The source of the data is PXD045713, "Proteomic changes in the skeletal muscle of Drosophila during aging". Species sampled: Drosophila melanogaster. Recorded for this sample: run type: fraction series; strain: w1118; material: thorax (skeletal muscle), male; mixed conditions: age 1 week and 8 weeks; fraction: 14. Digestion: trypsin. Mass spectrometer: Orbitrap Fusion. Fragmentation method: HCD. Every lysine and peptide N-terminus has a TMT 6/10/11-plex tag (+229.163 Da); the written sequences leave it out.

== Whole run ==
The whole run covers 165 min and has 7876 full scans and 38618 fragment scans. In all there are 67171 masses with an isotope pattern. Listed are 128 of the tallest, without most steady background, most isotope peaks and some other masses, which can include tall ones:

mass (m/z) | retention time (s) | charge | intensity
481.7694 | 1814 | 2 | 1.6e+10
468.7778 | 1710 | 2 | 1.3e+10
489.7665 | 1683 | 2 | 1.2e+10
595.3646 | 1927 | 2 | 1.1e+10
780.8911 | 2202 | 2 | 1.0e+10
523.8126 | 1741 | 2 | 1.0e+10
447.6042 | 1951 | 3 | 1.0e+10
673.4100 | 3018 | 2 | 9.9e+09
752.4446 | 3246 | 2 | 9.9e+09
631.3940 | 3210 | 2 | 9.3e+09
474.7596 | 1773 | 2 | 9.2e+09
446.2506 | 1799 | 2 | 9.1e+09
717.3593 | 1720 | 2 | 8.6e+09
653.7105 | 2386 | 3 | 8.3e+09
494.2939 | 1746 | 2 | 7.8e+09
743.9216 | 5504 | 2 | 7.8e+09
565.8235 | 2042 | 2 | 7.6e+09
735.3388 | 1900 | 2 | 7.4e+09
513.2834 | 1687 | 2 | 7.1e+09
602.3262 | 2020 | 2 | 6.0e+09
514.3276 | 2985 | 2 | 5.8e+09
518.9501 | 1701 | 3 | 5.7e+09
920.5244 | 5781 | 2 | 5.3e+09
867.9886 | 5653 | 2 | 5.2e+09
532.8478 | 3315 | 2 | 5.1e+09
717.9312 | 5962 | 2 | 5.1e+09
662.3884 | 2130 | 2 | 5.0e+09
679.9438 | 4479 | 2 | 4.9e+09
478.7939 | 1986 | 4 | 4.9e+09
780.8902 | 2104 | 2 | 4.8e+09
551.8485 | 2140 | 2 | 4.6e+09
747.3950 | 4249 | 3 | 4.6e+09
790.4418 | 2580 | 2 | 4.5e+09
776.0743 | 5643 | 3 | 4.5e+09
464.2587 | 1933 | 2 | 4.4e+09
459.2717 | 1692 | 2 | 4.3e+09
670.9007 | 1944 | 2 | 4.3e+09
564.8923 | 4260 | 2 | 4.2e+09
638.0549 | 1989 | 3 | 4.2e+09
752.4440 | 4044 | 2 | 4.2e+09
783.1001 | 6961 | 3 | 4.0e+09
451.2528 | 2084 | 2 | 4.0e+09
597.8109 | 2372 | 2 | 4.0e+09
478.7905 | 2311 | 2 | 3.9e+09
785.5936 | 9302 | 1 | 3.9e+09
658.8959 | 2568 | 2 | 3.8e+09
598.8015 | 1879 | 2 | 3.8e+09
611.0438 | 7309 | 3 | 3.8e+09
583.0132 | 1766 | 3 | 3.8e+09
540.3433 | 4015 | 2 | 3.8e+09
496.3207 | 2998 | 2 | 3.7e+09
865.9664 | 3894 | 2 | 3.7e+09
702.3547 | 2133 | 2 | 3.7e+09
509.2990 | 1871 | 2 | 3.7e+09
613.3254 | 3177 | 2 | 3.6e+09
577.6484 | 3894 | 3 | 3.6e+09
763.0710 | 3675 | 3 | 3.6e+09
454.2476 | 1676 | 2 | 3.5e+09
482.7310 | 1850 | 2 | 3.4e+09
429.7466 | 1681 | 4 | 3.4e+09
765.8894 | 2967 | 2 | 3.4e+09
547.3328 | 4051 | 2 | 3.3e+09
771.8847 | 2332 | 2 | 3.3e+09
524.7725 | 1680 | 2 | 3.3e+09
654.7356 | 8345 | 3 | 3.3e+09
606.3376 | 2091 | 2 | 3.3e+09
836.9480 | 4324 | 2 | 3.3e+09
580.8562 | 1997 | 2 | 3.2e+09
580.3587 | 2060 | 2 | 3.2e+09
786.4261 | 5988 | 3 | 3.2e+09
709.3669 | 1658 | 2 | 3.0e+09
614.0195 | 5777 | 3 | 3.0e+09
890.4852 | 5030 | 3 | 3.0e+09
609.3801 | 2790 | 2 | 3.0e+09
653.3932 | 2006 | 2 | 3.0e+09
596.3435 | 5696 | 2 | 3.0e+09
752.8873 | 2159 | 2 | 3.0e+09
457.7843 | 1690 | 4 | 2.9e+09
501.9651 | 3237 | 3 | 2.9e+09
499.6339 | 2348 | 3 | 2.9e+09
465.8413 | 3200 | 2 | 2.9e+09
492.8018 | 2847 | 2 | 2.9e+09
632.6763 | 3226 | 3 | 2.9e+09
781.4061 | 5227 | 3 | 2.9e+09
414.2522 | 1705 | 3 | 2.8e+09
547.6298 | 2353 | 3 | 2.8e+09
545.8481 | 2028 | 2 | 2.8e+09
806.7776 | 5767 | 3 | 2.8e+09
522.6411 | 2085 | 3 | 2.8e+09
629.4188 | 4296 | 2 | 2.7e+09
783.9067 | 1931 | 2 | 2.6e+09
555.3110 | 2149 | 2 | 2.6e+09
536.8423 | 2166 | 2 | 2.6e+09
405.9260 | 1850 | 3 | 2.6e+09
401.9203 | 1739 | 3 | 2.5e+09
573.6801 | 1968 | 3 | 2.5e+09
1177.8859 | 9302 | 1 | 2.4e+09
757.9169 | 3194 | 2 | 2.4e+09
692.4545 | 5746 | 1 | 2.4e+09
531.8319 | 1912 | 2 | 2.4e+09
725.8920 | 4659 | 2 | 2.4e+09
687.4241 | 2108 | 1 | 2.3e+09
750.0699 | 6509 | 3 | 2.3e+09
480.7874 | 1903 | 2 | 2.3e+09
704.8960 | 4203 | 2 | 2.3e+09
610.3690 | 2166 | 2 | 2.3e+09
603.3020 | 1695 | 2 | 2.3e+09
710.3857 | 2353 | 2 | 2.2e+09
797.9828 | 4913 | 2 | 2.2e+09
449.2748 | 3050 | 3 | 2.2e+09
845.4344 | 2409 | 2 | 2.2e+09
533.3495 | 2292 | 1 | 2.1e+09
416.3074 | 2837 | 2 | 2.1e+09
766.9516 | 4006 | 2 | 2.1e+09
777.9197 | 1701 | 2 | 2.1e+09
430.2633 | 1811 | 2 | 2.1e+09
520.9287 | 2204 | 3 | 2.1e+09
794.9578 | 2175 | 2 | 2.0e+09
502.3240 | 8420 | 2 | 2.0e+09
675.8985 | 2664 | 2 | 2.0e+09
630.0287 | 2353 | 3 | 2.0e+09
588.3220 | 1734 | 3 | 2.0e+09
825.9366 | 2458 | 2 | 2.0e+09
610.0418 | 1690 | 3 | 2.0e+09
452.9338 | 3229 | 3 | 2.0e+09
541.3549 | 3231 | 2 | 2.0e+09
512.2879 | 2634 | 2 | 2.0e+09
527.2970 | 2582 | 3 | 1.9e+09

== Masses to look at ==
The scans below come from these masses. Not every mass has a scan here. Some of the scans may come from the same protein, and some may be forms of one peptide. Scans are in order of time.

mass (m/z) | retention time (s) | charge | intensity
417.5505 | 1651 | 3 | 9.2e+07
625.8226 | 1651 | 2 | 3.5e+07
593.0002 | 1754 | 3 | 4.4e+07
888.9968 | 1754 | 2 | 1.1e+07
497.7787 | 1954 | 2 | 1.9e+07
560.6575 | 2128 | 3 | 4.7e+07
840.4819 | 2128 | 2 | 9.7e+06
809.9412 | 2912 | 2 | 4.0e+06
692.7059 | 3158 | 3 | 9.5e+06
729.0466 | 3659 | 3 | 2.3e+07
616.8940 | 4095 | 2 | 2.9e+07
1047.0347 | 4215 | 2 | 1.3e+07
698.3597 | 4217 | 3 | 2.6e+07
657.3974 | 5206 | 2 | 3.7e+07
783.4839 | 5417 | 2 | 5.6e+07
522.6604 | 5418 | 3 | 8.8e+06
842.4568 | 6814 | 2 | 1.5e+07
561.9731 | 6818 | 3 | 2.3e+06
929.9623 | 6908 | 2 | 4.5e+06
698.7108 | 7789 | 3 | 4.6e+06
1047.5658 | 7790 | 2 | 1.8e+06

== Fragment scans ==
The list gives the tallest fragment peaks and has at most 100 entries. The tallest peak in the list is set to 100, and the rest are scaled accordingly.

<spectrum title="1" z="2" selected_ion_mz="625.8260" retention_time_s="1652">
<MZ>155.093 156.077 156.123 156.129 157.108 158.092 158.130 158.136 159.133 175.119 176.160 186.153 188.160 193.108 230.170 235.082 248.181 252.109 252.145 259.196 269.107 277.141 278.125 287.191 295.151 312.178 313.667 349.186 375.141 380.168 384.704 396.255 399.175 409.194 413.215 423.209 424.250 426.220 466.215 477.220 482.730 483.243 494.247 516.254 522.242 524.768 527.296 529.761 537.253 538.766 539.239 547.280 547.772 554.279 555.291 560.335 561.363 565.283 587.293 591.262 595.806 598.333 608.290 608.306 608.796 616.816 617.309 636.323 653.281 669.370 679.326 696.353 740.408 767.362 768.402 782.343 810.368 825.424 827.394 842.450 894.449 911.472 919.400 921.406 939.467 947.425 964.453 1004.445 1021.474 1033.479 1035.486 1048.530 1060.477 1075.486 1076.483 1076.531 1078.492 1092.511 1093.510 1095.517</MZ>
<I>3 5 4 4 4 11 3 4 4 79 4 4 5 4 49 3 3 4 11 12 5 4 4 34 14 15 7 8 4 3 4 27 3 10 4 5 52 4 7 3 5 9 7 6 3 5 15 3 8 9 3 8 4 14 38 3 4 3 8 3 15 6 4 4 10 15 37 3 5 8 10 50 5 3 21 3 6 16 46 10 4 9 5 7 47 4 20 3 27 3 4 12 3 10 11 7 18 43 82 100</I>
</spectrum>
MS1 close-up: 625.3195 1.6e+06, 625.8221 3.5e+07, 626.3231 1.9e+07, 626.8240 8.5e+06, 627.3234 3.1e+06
Labelled peaks: 175.119 y1+, 312.178 y2+, 426.220 y3+, 483.243 y4+, 554.279 y5+, 696.353 y7+, 827.394 y8+, 964.453 y9+, 482.730 y9++, 287.191 b1+, 424.250 b2+, 555.291 b3+, 349.186 b5++, 768.402 b6+, 384.704 b6++, 825.424 b7+, 413.215 b7++, 939.467 b8+, 1076.531 b9+, 538.766 b9++, 157.108 y1-H2O+, 158.092 y1-NH3+, 295.151 y2-NH3+, 409.194 y3-NH3+, 466.215 y4-NH3+, 537.253 y5-NH3+, 608.290 y6-NH3+, 679.326 y7-NH3+, 810.368 y8-NH3+, 947.425 y9-NH3+, 529.761 b9-H2O++, 259.196 a1+, 396.255 a2+, 527.296 a3+, 740.408 a6+, 911.472 a8+, 1048.530 a9+, 616.816 p-H2O++, 617.309 p-NH3++, 252.109 int NH, 269.107 int HM, 380.168 int AGNH, 230.170 tag ion
Peptide call: GHMAAAGNHR [90%]

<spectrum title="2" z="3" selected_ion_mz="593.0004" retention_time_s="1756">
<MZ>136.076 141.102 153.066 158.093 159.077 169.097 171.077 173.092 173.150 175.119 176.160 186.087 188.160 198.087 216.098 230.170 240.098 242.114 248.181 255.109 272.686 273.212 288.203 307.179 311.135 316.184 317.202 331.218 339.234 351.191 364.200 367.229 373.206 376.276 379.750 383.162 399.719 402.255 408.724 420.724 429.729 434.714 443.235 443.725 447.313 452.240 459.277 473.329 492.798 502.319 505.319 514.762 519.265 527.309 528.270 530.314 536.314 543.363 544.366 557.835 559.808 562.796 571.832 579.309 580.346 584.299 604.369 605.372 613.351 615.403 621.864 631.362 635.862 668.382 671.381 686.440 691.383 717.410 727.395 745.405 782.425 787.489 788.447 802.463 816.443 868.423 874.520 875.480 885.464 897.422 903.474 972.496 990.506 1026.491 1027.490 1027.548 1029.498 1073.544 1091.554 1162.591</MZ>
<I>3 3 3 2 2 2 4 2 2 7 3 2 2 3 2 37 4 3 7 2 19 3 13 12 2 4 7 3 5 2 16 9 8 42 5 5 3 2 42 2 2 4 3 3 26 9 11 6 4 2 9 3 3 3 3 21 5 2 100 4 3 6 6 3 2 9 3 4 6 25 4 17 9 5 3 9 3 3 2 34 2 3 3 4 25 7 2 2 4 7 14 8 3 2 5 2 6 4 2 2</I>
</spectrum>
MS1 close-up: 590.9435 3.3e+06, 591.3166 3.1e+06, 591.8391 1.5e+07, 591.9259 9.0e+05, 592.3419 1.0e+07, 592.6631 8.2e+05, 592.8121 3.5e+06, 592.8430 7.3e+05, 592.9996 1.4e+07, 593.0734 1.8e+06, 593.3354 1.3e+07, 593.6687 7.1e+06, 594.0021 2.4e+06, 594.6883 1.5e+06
Labelled peaks: 376.276 y1+, 447.313 y2+, 544.366 y3+, 272.686 y3++, 615.403 y4+, 686.440 y5+, 787.489 y6+, 874.520 y7+, 331.218 b1+, 459.277 b2+, 530.314 b3+, 631.362 b4+, 745.405 b5+, 816.443 b6+, 903.474 b7+, 990.506 b8+, 1091.554 b9+, 1162.591 b10+, 613.351 b4-H2O+, 727.395 b5-H2O+, 885.464 b7-H2O+, 972.496 b8-H2O+, 1073.544 b9-H2O+, 502.319 a3+, 717.410 a5+, 788.447 a6+, 875.480 a7+, 141.102 int AP-CO, 158.093 int NA-CO, 159.077 int AS, 169.097 int AP, 173.092 int AT, 186.087 int NA, 198.087 int TN-H2O, 216.098 int TN, 230.170 tag ion
Peptide call: TQATNASSTAAPAK [99%]

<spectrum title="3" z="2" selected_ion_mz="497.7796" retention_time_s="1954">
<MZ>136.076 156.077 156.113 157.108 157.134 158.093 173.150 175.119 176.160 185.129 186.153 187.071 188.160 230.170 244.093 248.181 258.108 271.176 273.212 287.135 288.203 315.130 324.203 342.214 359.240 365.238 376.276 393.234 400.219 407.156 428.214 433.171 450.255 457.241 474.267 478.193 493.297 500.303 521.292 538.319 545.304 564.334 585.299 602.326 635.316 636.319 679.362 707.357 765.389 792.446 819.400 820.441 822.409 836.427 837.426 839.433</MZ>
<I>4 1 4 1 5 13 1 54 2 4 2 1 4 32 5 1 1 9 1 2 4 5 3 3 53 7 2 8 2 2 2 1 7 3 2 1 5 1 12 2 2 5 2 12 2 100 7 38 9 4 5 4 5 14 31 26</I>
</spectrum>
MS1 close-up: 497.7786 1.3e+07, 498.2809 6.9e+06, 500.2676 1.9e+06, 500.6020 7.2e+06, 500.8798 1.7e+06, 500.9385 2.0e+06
Labelled peaks: 175.119 y1+, 288.203 y2+, 359.240 y3+, 474.267 y4+, 545.304 y5+, 602.326 y6+, 393.234 b1+, 450.255 b2+, 521.292 b3+, 636.319 b4+, 707.357 b5+, 820.441 b6+, 157.108 y1-H2O+, 158.093 y1-NH3+, 271.176 y2-NH3+, 342.214 y3-NH3+, 457.241 y4-NH3+, 585.299 y6-NH3+, 365.238 a1+, 493.297 a3+, 679.362 a5+, 792.446 a6+, 157.134 int AL-CO, 185.129 int AL, 187.071 int AD, 244.093 int GAD, 258.108 int ADA, 315.130 int GADA, 136.076 imm. Y, 230.170 tag ion
Peptide call: YGADALR [99%]

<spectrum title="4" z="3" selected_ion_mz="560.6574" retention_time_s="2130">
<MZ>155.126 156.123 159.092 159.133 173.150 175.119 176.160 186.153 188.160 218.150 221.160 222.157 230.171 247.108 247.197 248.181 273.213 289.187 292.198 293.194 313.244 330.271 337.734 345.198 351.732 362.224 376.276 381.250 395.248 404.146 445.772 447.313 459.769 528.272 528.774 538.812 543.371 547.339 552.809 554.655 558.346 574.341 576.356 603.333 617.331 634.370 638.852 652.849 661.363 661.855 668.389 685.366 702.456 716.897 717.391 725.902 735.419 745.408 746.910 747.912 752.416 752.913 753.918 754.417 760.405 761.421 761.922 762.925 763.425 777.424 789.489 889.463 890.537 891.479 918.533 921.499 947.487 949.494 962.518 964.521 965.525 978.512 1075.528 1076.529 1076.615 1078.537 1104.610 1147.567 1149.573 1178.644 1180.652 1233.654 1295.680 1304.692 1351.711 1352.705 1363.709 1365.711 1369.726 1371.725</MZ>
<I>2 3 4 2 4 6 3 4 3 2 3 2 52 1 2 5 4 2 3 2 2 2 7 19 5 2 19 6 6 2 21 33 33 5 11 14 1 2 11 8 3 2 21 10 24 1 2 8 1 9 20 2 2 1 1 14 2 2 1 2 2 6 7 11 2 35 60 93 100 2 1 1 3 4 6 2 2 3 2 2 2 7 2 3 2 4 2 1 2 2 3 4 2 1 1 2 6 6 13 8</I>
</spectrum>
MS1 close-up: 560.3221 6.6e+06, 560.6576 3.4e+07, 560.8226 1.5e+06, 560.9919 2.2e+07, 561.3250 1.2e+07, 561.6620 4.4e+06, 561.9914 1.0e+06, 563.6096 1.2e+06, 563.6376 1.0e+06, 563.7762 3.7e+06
Labelled peaks: 376.276 y1+, 447.313 y2+, 576.356 y3+, 891.479 y5+, 978.512 y6+, 668.389 y7++, 345.198 b1+, 702.456 b2+, 351.732 b2++, 789.489 b3+, 395.248 b3++, 918.533 b4+, 459.769 b4++, 1104.610 b5+, 552.809 b5++, 1233.654 b6+, 617.331 b6++, 1304.692 b7+, 652.849 b7++, 558.346 y3-H2O+, 745.408 y4-NH3+, 890.537 a4+, 1076.615 a5+, 554.655 p-H2O+++, 574.341 int KSE, 159.092 imm. W, 230.171 tag ion
Peptide call: DKSEWEAK [99%]

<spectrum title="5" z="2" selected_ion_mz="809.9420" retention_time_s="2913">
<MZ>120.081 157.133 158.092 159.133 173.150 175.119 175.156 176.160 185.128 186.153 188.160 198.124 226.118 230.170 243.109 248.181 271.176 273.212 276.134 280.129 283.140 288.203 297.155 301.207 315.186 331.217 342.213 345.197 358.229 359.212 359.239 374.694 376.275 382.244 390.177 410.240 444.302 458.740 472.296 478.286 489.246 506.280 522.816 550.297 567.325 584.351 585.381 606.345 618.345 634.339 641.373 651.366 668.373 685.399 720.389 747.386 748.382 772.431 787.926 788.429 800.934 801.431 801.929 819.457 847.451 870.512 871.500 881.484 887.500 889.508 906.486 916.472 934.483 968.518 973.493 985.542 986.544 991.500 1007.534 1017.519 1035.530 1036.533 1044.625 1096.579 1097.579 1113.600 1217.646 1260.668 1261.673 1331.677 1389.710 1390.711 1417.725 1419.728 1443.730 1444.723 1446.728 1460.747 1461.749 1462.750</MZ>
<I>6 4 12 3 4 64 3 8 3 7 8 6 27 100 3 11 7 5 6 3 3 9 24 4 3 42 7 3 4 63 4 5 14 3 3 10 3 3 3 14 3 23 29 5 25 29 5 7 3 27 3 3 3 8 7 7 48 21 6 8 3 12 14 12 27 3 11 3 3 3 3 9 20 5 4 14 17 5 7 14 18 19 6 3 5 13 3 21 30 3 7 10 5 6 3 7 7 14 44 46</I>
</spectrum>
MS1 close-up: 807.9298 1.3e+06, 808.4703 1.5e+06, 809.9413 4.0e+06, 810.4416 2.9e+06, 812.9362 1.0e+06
Labelled peaks: 175.119 y1+, 288.203 y2+, 359.239 y3+, 584.351 y5+, 685.399 y6+, 772.431 y7+, 871.500 y8+, 985.542 y9+, 1113.600 y10+, 1260.668 y11+, 359.212 b1+, 506.280 b2+, 634.339 b3+, 748.382 b4+, 847.451 b5+, 934.483 b6+, 1035.530 b7+, 1331.677 b10+, 158.092 y1-NH3+, 271.176 y2-NH3+, 342.213 y3-NH3+, 567.325 y5-NH3+, 668.373 y6-NH3+, 968.518 y9-NH3+, 1096.579 y10-NH3+, 916.472 b6-H2O+, 1017.519 b7-H2O+, 331.217 a1+, 478.286 a2+, 606.345 a3+, 720.389 a4+, 819.457 a5+, 906.486 a6+, 1007.534 a7+, 800.934 p-H2O++, 801.431 p-NH3++, 157.133 int AL-CO, 185.128 int AL, 198.124 int PQ-CO, 226.118 int PQ, 243.109 int QN, 276.134 int FQ, 297.155 int PQA, 390.177 int FQN, 410.240 int PQAL, 489.246 int FQNV, 120.081 imm. F, 230.170 tag ion, 801.929 p-NH3++ isotope, 986.544 y9+ isotope, 1036.533 b7+ isotope, 1261.673 y11+ isotope
Peptide call: EFQNVSTPQALR [99%]

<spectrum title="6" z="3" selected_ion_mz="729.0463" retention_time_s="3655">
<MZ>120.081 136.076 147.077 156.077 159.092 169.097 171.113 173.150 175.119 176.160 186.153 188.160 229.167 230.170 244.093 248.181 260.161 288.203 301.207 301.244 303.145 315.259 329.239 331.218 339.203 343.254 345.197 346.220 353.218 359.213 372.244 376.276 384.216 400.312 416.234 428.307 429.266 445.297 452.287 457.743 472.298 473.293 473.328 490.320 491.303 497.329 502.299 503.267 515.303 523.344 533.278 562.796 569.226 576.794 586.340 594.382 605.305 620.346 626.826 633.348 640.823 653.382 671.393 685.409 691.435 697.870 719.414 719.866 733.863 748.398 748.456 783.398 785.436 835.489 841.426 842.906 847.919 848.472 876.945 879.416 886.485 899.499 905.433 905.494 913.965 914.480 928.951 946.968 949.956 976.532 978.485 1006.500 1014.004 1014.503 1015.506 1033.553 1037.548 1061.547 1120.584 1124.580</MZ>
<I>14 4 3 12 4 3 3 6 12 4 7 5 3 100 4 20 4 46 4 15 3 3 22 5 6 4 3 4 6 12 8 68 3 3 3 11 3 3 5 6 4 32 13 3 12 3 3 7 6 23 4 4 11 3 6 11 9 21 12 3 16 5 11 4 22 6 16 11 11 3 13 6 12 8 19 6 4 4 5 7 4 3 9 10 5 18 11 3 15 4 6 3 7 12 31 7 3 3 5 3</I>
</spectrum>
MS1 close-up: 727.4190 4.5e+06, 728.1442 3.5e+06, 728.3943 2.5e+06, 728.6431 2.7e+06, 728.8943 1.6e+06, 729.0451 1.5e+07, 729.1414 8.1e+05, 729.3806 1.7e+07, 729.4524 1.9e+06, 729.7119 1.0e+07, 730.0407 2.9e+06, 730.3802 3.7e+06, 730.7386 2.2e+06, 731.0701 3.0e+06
Labelled peaks: 376.276 y1+, 523.344 y2+, 594.382 y3+, 691.435 y4+, 346.220 y4++, 748.456 y5+, 835.489 y6+, 1037.548 y8+, 1124.580 y9+, 562.796 y9++, 301.207 b1+, 372.244 b2+, 473.293 b3+, 671.393 b5+, 785.436 b6+, 914.480 b7+, 1061.547 b8+, 847.919 y14-H2O++, 653.382 b5-H2O+, 445.297 a3+, 886.485 a7+, 1033.553 a8+, 120.081 imm. F, 230.170 tag ion
Peptide call: AATPTNEFSSDSGPAFK [99%]

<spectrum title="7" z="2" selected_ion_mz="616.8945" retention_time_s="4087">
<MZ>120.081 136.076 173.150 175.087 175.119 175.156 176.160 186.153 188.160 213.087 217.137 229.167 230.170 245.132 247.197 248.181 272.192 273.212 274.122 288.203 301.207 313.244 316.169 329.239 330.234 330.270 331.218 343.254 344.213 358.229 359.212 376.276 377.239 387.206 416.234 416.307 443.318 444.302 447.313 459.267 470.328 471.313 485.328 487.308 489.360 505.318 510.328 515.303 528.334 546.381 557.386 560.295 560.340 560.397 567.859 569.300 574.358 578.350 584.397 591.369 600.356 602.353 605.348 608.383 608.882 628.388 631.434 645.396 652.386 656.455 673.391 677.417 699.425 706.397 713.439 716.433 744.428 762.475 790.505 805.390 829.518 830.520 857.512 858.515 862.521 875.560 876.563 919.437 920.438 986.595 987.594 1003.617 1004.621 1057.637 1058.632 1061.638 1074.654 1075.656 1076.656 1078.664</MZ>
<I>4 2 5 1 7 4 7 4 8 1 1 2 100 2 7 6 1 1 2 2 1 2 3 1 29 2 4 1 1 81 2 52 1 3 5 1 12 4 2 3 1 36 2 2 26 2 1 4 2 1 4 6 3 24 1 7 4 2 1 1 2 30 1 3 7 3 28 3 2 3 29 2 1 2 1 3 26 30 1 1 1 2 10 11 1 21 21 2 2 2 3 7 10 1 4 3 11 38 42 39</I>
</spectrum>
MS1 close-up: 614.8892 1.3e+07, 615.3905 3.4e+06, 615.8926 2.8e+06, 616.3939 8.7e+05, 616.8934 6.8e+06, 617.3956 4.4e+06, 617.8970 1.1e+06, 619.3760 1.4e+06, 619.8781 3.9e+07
Labelled peaks: 376.276 y1+, 489.360 y2+, 560.397 y3+, 631.434 y4+, 762.475 y5+, 875.560 y6+, 358.229 b1+, 471.313 b2+, 602.353 b3+, 673.391 b4+, 744.428 b5+, 857.512 b6+, 330.234 a1+, 443.318 a2+, 574.358 a3+, 645.396 a4+, 716.433 a5+, 829.518 a6+, 608.383 p-NH3++, 217.137 int IM-CO, 245.132 int IM, 274.122 int MAA, 316.169 int IMA, 387.206 int IMAA, 230.170 tag ion, 858.515 b6+ isotope, 876.563 y6+ isotope
Peptide call: QIMAALK [99%]

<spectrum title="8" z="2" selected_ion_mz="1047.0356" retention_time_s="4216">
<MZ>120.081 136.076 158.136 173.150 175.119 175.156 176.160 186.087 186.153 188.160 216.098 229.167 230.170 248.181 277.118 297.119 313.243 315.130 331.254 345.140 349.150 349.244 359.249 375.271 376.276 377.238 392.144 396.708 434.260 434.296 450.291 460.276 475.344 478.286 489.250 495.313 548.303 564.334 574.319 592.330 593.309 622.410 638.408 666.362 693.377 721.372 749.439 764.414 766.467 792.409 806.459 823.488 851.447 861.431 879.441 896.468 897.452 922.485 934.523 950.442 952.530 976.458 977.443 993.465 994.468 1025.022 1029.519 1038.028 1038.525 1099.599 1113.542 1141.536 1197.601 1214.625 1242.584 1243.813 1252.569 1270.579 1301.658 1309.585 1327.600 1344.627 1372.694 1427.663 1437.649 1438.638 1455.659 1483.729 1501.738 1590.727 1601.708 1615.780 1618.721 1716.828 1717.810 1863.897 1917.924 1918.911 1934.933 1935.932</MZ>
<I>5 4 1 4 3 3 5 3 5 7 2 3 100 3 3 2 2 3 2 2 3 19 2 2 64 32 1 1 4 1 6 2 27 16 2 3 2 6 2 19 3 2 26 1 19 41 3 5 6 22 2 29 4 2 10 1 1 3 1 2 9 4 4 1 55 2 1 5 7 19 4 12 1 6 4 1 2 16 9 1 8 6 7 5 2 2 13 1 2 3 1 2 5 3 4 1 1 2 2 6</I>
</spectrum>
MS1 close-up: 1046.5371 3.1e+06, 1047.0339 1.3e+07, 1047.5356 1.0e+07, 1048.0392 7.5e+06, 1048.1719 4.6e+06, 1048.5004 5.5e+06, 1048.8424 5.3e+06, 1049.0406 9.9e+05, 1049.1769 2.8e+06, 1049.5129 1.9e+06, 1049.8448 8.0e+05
Labelled peaks: 376.276 y1+, 475.344 y2+, 638.408 y3+, 766.467 y4+, 823.488 y5+, 952.530 y6+, 1099.599 y7+, 1214.625 y8+, 1301.658 y9+, 1372.694 y10+, 1501.738 y11+, 1615.780 y12+, 1716.828 y13+, 377.238 b1+, 478.286 b2+, 592.330 b3+, 721.372 b4+, 792.409 b5+, 879.441 b6+, 994.468 b7+, 1141.536 b8+, 1270.579 b9+, 1327.600 b10+, 1455.659 b11+, 1618.721 b12+, 359.249 y1-NH3+, 749.439 y4-NH3+, 806.459 y5-NH3+, 934.523 y6-H2O+, 1197.601 y8-NH3+, 1483.729 y11-H2O+, 460.276 b2-H2O+, 574.319 b3-H2O+, 861.431 b6-H2O+, 976.458 b7-H2O+, 977.443 b7-NH3+, 1252.569 b9-H2O+, 1309.585 b10-H2O+, 1437.649 b11-H2O+, 1438.638 b11-NH3+, 1601.708 b12-NH3+, 349.244 a1+, 450.291 a2+, 564.334 a3+, 693.377 a4+, 764.414 a5+, 851.447 a6+, 1113.542 a8+, 1242.584 a9+, 1427.663 a11+, 1590.727 a12+, 1038.028 p-H2O++, 1038.525 p-NH3++, 186.087 int GQ, 216.098 int TN, 277.118 int FE, 297.119 int NEA-H2O, 315.130 int NEA, 345.140 int TNE, 349.150 int GQY, 392.144 int DFE, 120.081 imm. F, 136.076 imm. Y, 230.170 tag ion
Peptide call: FTNEASDFEGQYVK [99%]

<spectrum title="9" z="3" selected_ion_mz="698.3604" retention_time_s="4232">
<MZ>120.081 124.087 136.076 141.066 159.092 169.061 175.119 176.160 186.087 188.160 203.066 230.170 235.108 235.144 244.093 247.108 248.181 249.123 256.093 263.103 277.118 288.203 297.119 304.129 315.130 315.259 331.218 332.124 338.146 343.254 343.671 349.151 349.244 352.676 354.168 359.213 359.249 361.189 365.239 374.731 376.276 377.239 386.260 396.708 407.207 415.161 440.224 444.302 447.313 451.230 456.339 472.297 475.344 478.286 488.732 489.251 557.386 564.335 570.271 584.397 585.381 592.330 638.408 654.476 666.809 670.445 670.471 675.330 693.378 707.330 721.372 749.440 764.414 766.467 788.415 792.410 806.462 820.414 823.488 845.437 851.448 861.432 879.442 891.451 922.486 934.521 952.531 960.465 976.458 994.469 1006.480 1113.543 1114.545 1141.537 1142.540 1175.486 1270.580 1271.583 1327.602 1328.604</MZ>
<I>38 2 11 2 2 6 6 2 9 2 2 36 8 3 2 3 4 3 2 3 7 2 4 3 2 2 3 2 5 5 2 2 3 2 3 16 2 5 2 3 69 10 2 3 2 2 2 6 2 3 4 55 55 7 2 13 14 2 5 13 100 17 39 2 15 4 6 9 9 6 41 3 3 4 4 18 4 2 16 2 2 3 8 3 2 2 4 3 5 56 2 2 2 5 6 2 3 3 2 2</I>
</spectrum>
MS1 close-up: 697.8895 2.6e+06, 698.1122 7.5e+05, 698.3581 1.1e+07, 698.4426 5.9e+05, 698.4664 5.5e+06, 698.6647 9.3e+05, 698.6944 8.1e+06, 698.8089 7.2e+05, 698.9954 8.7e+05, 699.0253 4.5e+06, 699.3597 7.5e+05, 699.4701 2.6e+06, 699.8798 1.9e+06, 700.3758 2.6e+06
Same neutral mass as scan 8, at another charge and at about the same time. The peaks in common include that scan's b9+, b10+, y1+, y2+, y3+, y4+, y5+ and y6+.
Labelled peaks: 376.276 y1+, 475.344 y2+, 638.408 y3+, 766.467 y4+, 823.488 y5+, 952.531 y6+, 377.239 b1+, 478.286 b2+, 592.330 b3+, 721.372 b4+, 792.410 b5+, 879.442 b6+, 994.469 b7+, 1141.537 b8+, 1270.580 b9+, 1327.602 b10+, 359.249 y1-NH3+, 749.440 y4-NH3+, 806.462 y5-NH3+, 934.521 y6-H2O+, 861.432 b6-H2O+, 976.458 b7-H2O+, 349.244 a1+, 564.335 a3+, 693.378 a4+, 764.414 a5+, 851.448 a6+, 1113.543 a8+, 186.087 int GQ, 203.066 int SD, 235.108 int DF-CO, 244.093 int NE, 249.123 int FE-CO, 263.103 int DF, 277.118 int FE, 297.119 int NEA-H2O, 315.130 int NEA, 349.151 int GQY, 120.081 imm. F, 136.076 imm. Y, 230.170 tag ion, 1114.545 a8+ isotope, 1142.540 b8+ isotope, 1271.583 b9+ isotope, 1328.604 b10+ isotope
Peptide call: FTNEASDFEGQYVK [99%]

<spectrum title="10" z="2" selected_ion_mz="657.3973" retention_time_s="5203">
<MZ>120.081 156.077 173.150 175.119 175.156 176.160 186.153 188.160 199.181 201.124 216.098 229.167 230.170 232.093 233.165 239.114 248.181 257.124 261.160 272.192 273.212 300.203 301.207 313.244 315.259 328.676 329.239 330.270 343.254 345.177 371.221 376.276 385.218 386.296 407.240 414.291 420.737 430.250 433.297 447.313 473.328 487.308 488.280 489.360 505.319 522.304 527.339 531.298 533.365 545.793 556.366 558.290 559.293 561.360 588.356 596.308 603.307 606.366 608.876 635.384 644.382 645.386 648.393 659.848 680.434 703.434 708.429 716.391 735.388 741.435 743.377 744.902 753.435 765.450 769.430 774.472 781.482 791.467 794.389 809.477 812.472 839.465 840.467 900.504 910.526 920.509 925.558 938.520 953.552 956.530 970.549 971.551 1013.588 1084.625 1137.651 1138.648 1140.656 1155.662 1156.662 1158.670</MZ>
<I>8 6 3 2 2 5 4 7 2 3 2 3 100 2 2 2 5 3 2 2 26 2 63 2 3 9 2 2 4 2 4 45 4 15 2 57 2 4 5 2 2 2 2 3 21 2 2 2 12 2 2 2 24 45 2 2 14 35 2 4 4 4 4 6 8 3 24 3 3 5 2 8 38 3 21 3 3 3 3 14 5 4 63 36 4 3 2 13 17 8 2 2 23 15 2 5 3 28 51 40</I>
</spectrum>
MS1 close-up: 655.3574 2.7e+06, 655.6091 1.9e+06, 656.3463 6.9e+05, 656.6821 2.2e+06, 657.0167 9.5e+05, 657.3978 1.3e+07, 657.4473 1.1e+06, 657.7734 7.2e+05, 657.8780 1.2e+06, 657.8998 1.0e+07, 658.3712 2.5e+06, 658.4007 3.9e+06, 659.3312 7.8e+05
Labelled peaks: 376.276 y1+, 505.319 y2+, 606.366 y3+, 753.435 y4+, 900.504 y5+, 1013.588 y6+, 301.207 b1+, 414.291 b2+, 561.360 b3+, 708.429 b4+, 809.477 b5+, 938.520 b6+, 487.308 y2-H2O+, 588.356 y3-H2O+, 791.467 b5-H2O+, 920.509 b6-H2O+, 273.212 a1+, 386.296 a2+, 533.365 a3+, 680.434 a4+, 781.482 a5+, 910.526 a6+, 648.393 p-H2O++, 233.165 int LF-CO, 261.160 int LF, 120.081 imm. F, 230.170 tag ion
Peptide call: ALFFTEK [99%]

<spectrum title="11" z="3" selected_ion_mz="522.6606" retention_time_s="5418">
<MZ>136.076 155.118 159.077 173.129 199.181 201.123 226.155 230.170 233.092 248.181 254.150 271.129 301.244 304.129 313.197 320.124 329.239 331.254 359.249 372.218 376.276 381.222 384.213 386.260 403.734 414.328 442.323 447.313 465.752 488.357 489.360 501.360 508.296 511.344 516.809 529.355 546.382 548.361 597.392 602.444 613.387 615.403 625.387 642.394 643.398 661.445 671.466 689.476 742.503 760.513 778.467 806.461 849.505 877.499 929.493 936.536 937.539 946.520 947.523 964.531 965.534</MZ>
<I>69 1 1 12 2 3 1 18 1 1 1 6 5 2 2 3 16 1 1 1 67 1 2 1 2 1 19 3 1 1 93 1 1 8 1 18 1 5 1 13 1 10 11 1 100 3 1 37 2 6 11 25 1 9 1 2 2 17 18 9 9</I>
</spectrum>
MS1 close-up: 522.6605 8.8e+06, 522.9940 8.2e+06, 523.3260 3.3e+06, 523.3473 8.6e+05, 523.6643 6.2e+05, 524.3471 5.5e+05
Labelled peaks: 376.276 y1+, 489.360 y2+, 602.444 y3+, 689.476 y4+, 760.513 y5+, 329.239 b1+, 442.323 b2+, 529.355 b3+, 643.398 b4+, 806.461 b5+, 877.499 b6+, 964.531 b7+, 359.249 y1-NH3+, 671.466 y4-H2O+, 742.503 y5-H2O+, 511.344 b3-H2O+, 625.387 b4-H2O+, 946.520 b7-H2O+, 301.244 a1+, 414.328 a2+, 501.360 a3+, 615.403 a4+, 778.467 a5+, 849.505 a6+, 936.536 a7+, 159.077 int AS, 173.129 int LS-CO, 201.123 int LS, 136.076 imm. Y, 230.170 tag ion, 937.539 a7+ isotope, 947.523 b7-H2O+ isotope, 965.534 b7+ isotope
Peptide call: VLSNYASIIK [99%]

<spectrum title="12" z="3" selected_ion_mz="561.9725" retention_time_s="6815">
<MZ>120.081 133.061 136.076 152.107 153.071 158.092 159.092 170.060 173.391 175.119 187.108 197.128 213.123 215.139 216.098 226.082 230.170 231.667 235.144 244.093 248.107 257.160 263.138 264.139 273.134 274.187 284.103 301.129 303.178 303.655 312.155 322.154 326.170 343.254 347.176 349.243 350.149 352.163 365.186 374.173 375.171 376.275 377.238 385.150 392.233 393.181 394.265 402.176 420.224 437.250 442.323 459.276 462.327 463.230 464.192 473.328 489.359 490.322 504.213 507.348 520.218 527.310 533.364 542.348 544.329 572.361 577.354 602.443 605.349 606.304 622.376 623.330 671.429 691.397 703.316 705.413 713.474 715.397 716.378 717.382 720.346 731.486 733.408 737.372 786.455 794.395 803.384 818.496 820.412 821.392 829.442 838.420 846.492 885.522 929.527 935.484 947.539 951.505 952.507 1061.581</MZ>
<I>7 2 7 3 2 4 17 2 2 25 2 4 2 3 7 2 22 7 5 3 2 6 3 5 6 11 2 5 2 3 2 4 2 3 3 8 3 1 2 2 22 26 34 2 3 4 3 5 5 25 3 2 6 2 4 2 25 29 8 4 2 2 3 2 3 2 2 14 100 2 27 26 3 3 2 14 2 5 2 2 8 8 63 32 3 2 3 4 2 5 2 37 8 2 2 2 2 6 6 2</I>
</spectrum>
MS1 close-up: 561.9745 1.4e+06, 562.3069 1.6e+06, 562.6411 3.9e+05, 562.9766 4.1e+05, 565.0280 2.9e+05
Labelled peaks: 175.119 y1+, 274.187 y2+, 437.250 y3+, 623.330 y4+, 737.372 y5+, 838.420 y6+, 951.505 y7+, 377.238 b1+, 490.322 b2+, 605.349 b3+, 733.408 b4+, 846.492 b5+, 947.539 b6+, 1061.581 b7+, 158.092 y1-NH3+, 257.160 y2-NH3+, 420.224 y3-NH3+, 606.304 y4-NH3+, 303.655 y4-NH3++, 720.346 y5-NH3+, 820.412 y6-H2O+, 821.392 y6-NH3+, 715.397 b4-H2O+, 716.378 b4-NH3+, 929.527 b6-H2O+, 349.243 a1+, 462.327 a2+, 577.354 a3+, 705.413 a4+, 818.496 a5+, 197.128 int LT-H2O, 215.139 int LT, 216.098 int TN, 235.144 int YV-CO, 244.093 int DQ, 263.138 int YV, 273.134 int NW-CO, 301.129 int NW, 322.154 int WY-CO, 350.149 int WY, 402.176 int TNW, 464.192 int NWY, 120.081 imm. F, 136.076 imm. Y, 159.092 imm. W, 230.170 tag ion, 952.507 y7+ isotope
Peptide call: FIDQLTNWYVR [99%]

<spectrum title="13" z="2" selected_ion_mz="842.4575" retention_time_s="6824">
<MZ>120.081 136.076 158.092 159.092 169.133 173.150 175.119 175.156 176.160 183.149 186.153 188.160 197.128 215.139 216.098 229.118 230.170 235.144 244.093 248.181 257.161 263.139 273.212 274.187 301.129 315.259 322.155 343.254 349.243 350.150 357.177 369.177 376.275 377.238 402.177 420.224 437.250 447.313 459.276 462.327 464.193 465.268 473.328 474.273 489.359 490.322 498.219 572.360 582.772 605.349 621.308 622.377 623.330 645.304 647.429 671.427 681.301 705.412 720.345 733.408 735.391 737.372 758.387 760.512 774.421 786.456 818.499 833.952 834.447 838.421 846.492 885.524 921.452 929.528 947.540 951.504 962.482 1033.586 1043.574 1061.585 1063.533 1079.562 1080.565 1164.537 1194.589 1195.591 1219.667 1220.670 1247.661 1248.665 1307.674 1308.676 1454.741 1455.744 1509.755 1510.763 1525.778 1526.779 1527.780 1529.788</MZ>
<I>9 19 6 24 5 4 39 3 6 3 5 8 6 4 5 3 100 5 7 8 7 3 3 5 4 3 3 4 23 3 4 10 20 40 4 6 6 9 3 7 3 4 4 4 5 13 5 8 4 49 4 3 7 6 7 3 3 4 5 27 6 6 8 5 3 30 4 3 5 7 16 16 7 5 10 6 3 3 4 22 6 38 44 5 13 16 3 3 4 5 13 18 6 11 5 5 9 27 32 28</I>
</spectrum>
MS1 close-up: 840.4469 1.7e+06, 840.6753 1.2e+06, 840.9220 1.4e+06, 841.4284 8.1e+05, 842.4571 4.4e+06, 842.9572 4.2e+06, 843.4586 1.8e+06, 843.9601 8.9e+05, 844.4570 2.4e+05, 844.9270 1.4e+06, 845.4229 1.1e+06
The same neutral mass as scan 12, in a different charge state and at about the same time. The peaks in common include scan 12's b7+, y1+, y2+, y3+, y4+, y5+, y6+ and y7+.
Labelled peaks: 175.119 y1+, 274.187 y2+, 437.250 y3+, 623.330 y4+, 737.372 y5+, 838.421 y6+, 951.504 y7+, 1079.562 y8+, 1194.589 y9+, 1307.674 y10+, 377.238 b1+, 490.322 b2+, 605.349 b3+, 733.408 b4+, 846.492 b5+, 947.540 b6+, 1061.585 b7+, 1247.661 b8+, 158.092 y1-NH3+, 257.161 y2-NH3+, 420.224 y3-NH3+, 720.345 y5-NH3+, 929.528 b6-H2O+, 1043.574 b7-H2O+, 349.243 a1+, 462.327 a2+, 705.412 a4+, 818.499 a5+, 1033.586 a7+, 1219.667 a8+, 197.128 int LT-H2O, 215.139 int LT, 216.098 int TN, 229.118 int ID, 235.144 int YV-CO, 244.093 int DQ, 263.139 int YV, 301.129 int NW, 322.155 int WY-CO, 350.150 int WY, 357.177 int IDQ, 402.177 int TNW, 464.193 int NWY, 120.081 imm. F, 136.076 imm. Y, 159.092 imm. W, 230.170 tag ion, 1080.565 y8+ isotope, 1195.591 y9+ isotope, 1220.670 a8+ isotope, 1248.665 b8+ isotope, 1308.676 y10+ isotope
Peptide call: FIDQLTNWYVR [99%]

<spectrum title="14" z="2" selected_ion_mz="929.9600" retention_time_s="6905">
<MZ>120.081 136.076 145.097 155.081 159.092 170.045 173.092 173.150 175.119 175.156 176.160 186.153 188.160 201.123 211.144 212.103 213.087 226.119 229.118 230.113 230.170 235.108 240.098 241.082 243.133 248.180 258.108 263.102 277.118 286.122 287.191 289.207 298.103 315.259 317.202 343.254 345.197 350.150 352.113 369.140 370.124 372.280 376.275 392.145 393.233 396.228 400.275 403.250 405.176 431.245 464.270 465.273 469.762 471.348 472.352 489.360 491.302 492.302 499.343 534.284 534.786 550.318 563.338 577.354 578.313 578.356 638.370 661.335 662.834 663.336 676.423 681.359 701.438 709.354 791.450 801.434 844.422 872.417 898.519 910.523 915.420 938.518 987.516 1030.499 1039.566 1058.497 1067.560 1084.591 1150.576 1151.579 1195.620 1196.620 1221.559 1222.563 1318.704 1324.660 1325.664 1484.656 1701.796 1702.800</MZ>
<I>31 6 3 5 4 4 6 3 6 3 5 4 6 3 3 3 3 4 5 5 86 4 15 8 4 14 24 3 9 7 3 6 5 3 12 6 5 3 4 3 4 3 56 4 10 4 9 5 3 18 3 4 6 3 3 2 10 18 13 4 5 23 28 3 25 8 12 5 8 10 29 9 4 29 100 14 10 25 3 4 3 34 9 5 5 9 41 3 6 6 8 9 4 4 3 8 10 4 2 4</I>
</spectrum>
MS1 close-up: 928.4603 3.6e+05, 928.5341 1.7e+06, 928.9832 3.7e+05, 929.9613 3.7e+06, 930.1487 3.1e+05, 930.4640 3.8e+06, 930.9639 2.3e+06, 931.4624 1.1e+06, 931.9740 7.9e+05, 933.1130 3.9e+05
Labelled peaks: 376.275 y1+, 491.302 y2+, 638.370 y3+, 801.434 y4+, 987.516 y5+, 1150.576 y6+, 317.202 b1+, 431.245 b2+, 578.313 b3+, 709.354 b4+, 872.417 b5+, 1058.497 b6+, 1221.559 b7+, 289.207 a1+, 403.250 a2+, 550.318 a3+, 681.359 a4+, 844.422 a5+, 1030.499 a6+, 120.081 imm. F, 136.076 imm. Y, 159.092 imm. W, 230.170 tag ion, 1151.579 y6+ isotope, 1222.563 b7+ isotope
Peptide call: SNFMYWYFDK [90%]

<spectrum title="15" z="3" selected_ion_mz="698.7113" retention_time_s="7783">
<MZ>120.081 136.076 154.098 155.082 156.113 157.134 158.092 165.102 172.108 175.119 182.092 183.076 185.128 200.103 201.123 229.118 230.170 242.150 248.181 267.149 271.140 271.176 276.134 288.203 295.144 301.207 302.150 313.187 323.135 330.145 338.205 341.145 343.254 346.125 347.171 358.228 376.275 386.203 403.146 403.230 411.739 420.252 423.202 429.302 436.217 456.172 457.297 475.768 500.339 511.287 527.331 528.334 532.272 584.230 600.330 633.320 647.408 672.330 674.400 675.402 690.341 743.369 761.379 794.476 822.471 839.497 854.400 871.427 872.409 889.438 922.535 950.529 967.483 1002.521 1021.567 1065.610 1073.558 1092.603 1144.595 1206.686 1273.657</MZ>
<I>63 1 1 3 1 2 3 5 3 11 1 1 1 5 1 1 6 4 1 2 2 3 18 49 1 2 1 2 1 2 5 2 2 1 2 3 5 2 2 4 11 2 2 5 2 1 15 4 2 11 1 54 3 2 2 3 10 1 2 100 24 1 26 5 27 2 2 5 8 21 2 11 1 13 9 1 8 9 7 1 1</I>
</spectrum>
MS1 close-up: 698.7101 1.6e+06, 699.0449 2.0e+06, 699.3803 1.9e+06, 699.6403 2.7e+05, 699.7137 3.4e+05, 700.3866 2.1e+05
Labelled peaks: 175.119 y1+, 288.203 y2+, 403.230 y3+, 532.272 y4+, 633.320 y5+, 690.341 y6+, 761.379 y7+, 889.438 y8+, 1002.521 y9+, 1073.558 y10+, 1144.595 y11+, 301.207 b1+, 358.228 b2+, 457.297 b3+, 528.334 b4+, 675.402 b5+, 822.471 b6+, 950.529 b7+, 1021.567 b8+, 1092.603 b9+, 158.092 y1-NH3+, 271.176 y2-NH3+, 386.203 y3-NH3+, 672.330 y6-H2O+, 743.369 y7-H2O+, 871.427 y8-H2O+, 872.409 y8-NH3+, 436.217 y8-H2O++, 429.302 a3+, 500.339 a4+, 647.408 a5+, 794.476 a6+, 922.535 a7+, 157.134 int AI-CO, 172.108 int QA-CO, 185.128 int AI, 200.103 int QA, 201.123 int DL-CO, 229.118 int DL, 242.150 int IQ, 267.149 int FF-CO, 271.140 int QAA, 276.134 int FQ, 295.144 int FF, 313.187 int AIQ, 346.125 int TED, 347.171 int FQA, 403.146 int GTED, 423.202 int FFQ, 120.081 imm. F, 230.170 tag ion
Peptide call: AGVAFFQAAIQAGTEDLR [99%]

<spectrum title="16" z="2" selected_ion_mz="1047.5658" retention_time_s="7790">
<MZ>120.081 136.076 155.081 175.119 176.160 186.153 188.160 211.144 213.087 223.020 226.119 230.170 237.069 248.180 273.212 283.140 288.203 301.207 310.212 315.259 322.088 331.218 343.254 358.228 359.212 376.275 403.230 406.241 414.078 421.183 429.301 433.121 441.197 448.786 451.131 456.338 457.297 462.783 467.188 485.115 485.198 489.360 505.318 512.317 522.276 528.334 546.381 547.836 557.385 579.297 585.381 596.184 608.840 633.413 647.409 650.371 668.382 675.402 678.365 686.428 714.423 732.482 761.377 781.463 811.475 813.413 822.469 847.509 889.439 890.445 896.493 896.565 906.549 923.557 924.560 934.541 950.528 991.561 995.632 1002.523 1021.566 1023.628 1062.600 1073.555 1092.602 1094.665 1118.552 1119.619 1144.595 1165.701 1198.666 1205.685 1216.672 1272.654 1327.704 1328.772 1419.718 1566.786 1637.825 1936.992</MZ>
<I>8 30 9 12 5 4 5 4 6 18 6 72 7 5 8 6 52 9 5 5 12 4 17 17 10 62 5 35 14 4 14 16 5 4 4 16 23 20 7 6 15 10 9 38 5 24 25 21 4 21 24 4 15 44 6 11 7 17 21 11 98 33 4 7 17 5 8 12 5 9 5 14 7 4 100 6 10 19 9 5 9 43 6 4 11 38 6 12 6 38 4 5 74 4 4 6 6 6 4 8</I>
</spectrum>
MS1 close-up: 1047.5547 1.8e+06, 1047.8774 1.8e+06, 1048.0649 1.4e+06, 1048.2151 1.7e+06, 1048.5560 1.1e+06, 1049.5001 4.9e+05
The same neutral mass as scan 15, in a different charge state and at about the same time. Recurring here: that scan's y1+, y2+, y3+, y7+, y8+, y9+, y10+ and y11+.
Labelled peaks: 175.119 y1+, 288.203 y2+, 403.230 y3+, 761.377 y7+, 889.439 y8+, 1002.523 y9+, 1073.555 y10+, 1144.595 y11+, 1272.654 y12+, 1419.718 y13+, 1566.786 y14+, 1637.825 y15+, 301.207 b1+, 358.228 b2+, 457.297 b3+, 528.334 b4+, 675.402 b5+, 822.469 b6+, 950.528 b7+, 1021.566 b8+, 1092.602 b9+, 1205.685 b10+, 273.212 a1+, 429.301 a3+, 647.409 a5+, 120.081 imm. F, 230.170 tag ion
Peptide call: AGVAFFQAAIQAGTEDLR [99%]

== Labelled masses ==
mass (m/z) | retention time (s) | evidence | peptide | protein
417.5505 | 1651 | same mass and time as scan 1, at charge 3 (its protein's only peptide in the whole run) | GHMAAAGNHR | EndoG (rests on one peptide)
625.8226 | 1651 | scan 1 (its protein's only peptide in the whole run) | GHMAAAGNHR | EndoG (rests on one peptide)
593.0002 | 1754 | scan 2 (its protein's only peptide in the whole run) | TQATNASSTAAPAK | RSG7 (rests on one peptide)
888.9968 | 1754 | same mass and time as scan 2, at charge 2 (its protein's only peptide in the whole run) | TQATNASSTAAPAK | RSG7 (rests on one peptide)
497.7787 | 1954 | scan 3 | YGADALR | IleRS
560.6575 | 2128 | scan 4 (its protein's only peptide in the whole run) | DKSEWEAK | HmgD (rests on one peptide)
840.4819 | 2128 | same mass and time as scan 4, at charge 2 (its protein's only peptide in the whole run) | DKSEWEAK | HmgD (rests on one peptide)
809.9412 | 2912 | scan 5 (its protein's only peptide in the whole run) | EFQNVSTPQALR | hng3 (rests on one peptide)
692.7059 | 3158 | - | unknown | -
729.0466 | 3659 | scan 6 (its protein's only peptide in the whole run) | AATPTNEFSSDSGPAFK | Dlip1 (rests on one peptide)
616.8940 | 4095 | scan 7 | QIMAALK | IleRS
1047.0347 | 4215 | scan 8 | FTNEASDFEGQYVK | IleRS
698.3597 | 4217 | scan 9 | FTNEASDFEGQYVK | IleRS
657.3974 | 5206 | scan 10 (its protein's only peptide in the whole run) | ALFFTEK | Ehbp1 (rests on one peptide)
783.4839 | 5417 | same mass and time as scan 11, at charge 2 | VLSNYASIIK | IleRS
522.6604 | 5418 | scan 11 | VLSNYASIIK | IleRS
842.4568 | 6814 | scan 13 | FIDQLTNWYVR | IleRS
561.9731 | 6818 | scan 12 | FIDQLTNWYVR | IleRS
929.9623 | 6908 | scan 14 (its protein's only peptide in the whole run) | SNFMYWYFDK | mesh (rests on one peptide)
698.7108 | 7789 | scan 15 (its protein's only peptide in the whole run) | AGVAFFQAAIQAGTEDLR | pins (rests on one peptide)
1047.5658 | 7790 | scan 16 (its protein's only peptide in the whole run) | AGVAFFQAAIQAGTEDLR | pins (rests on one peptide)

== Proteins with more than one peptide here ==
- Scans 3, 7, 8, 9, 11, 12 and 13: 5 peptides of Isoleucine--tRNA ligase, cytoplasmic (IleRS, Q8MSW0). These scans cover residues 367-380, 385-391, 628-634, 742-752 and 1047-1056 of its 1229 residues.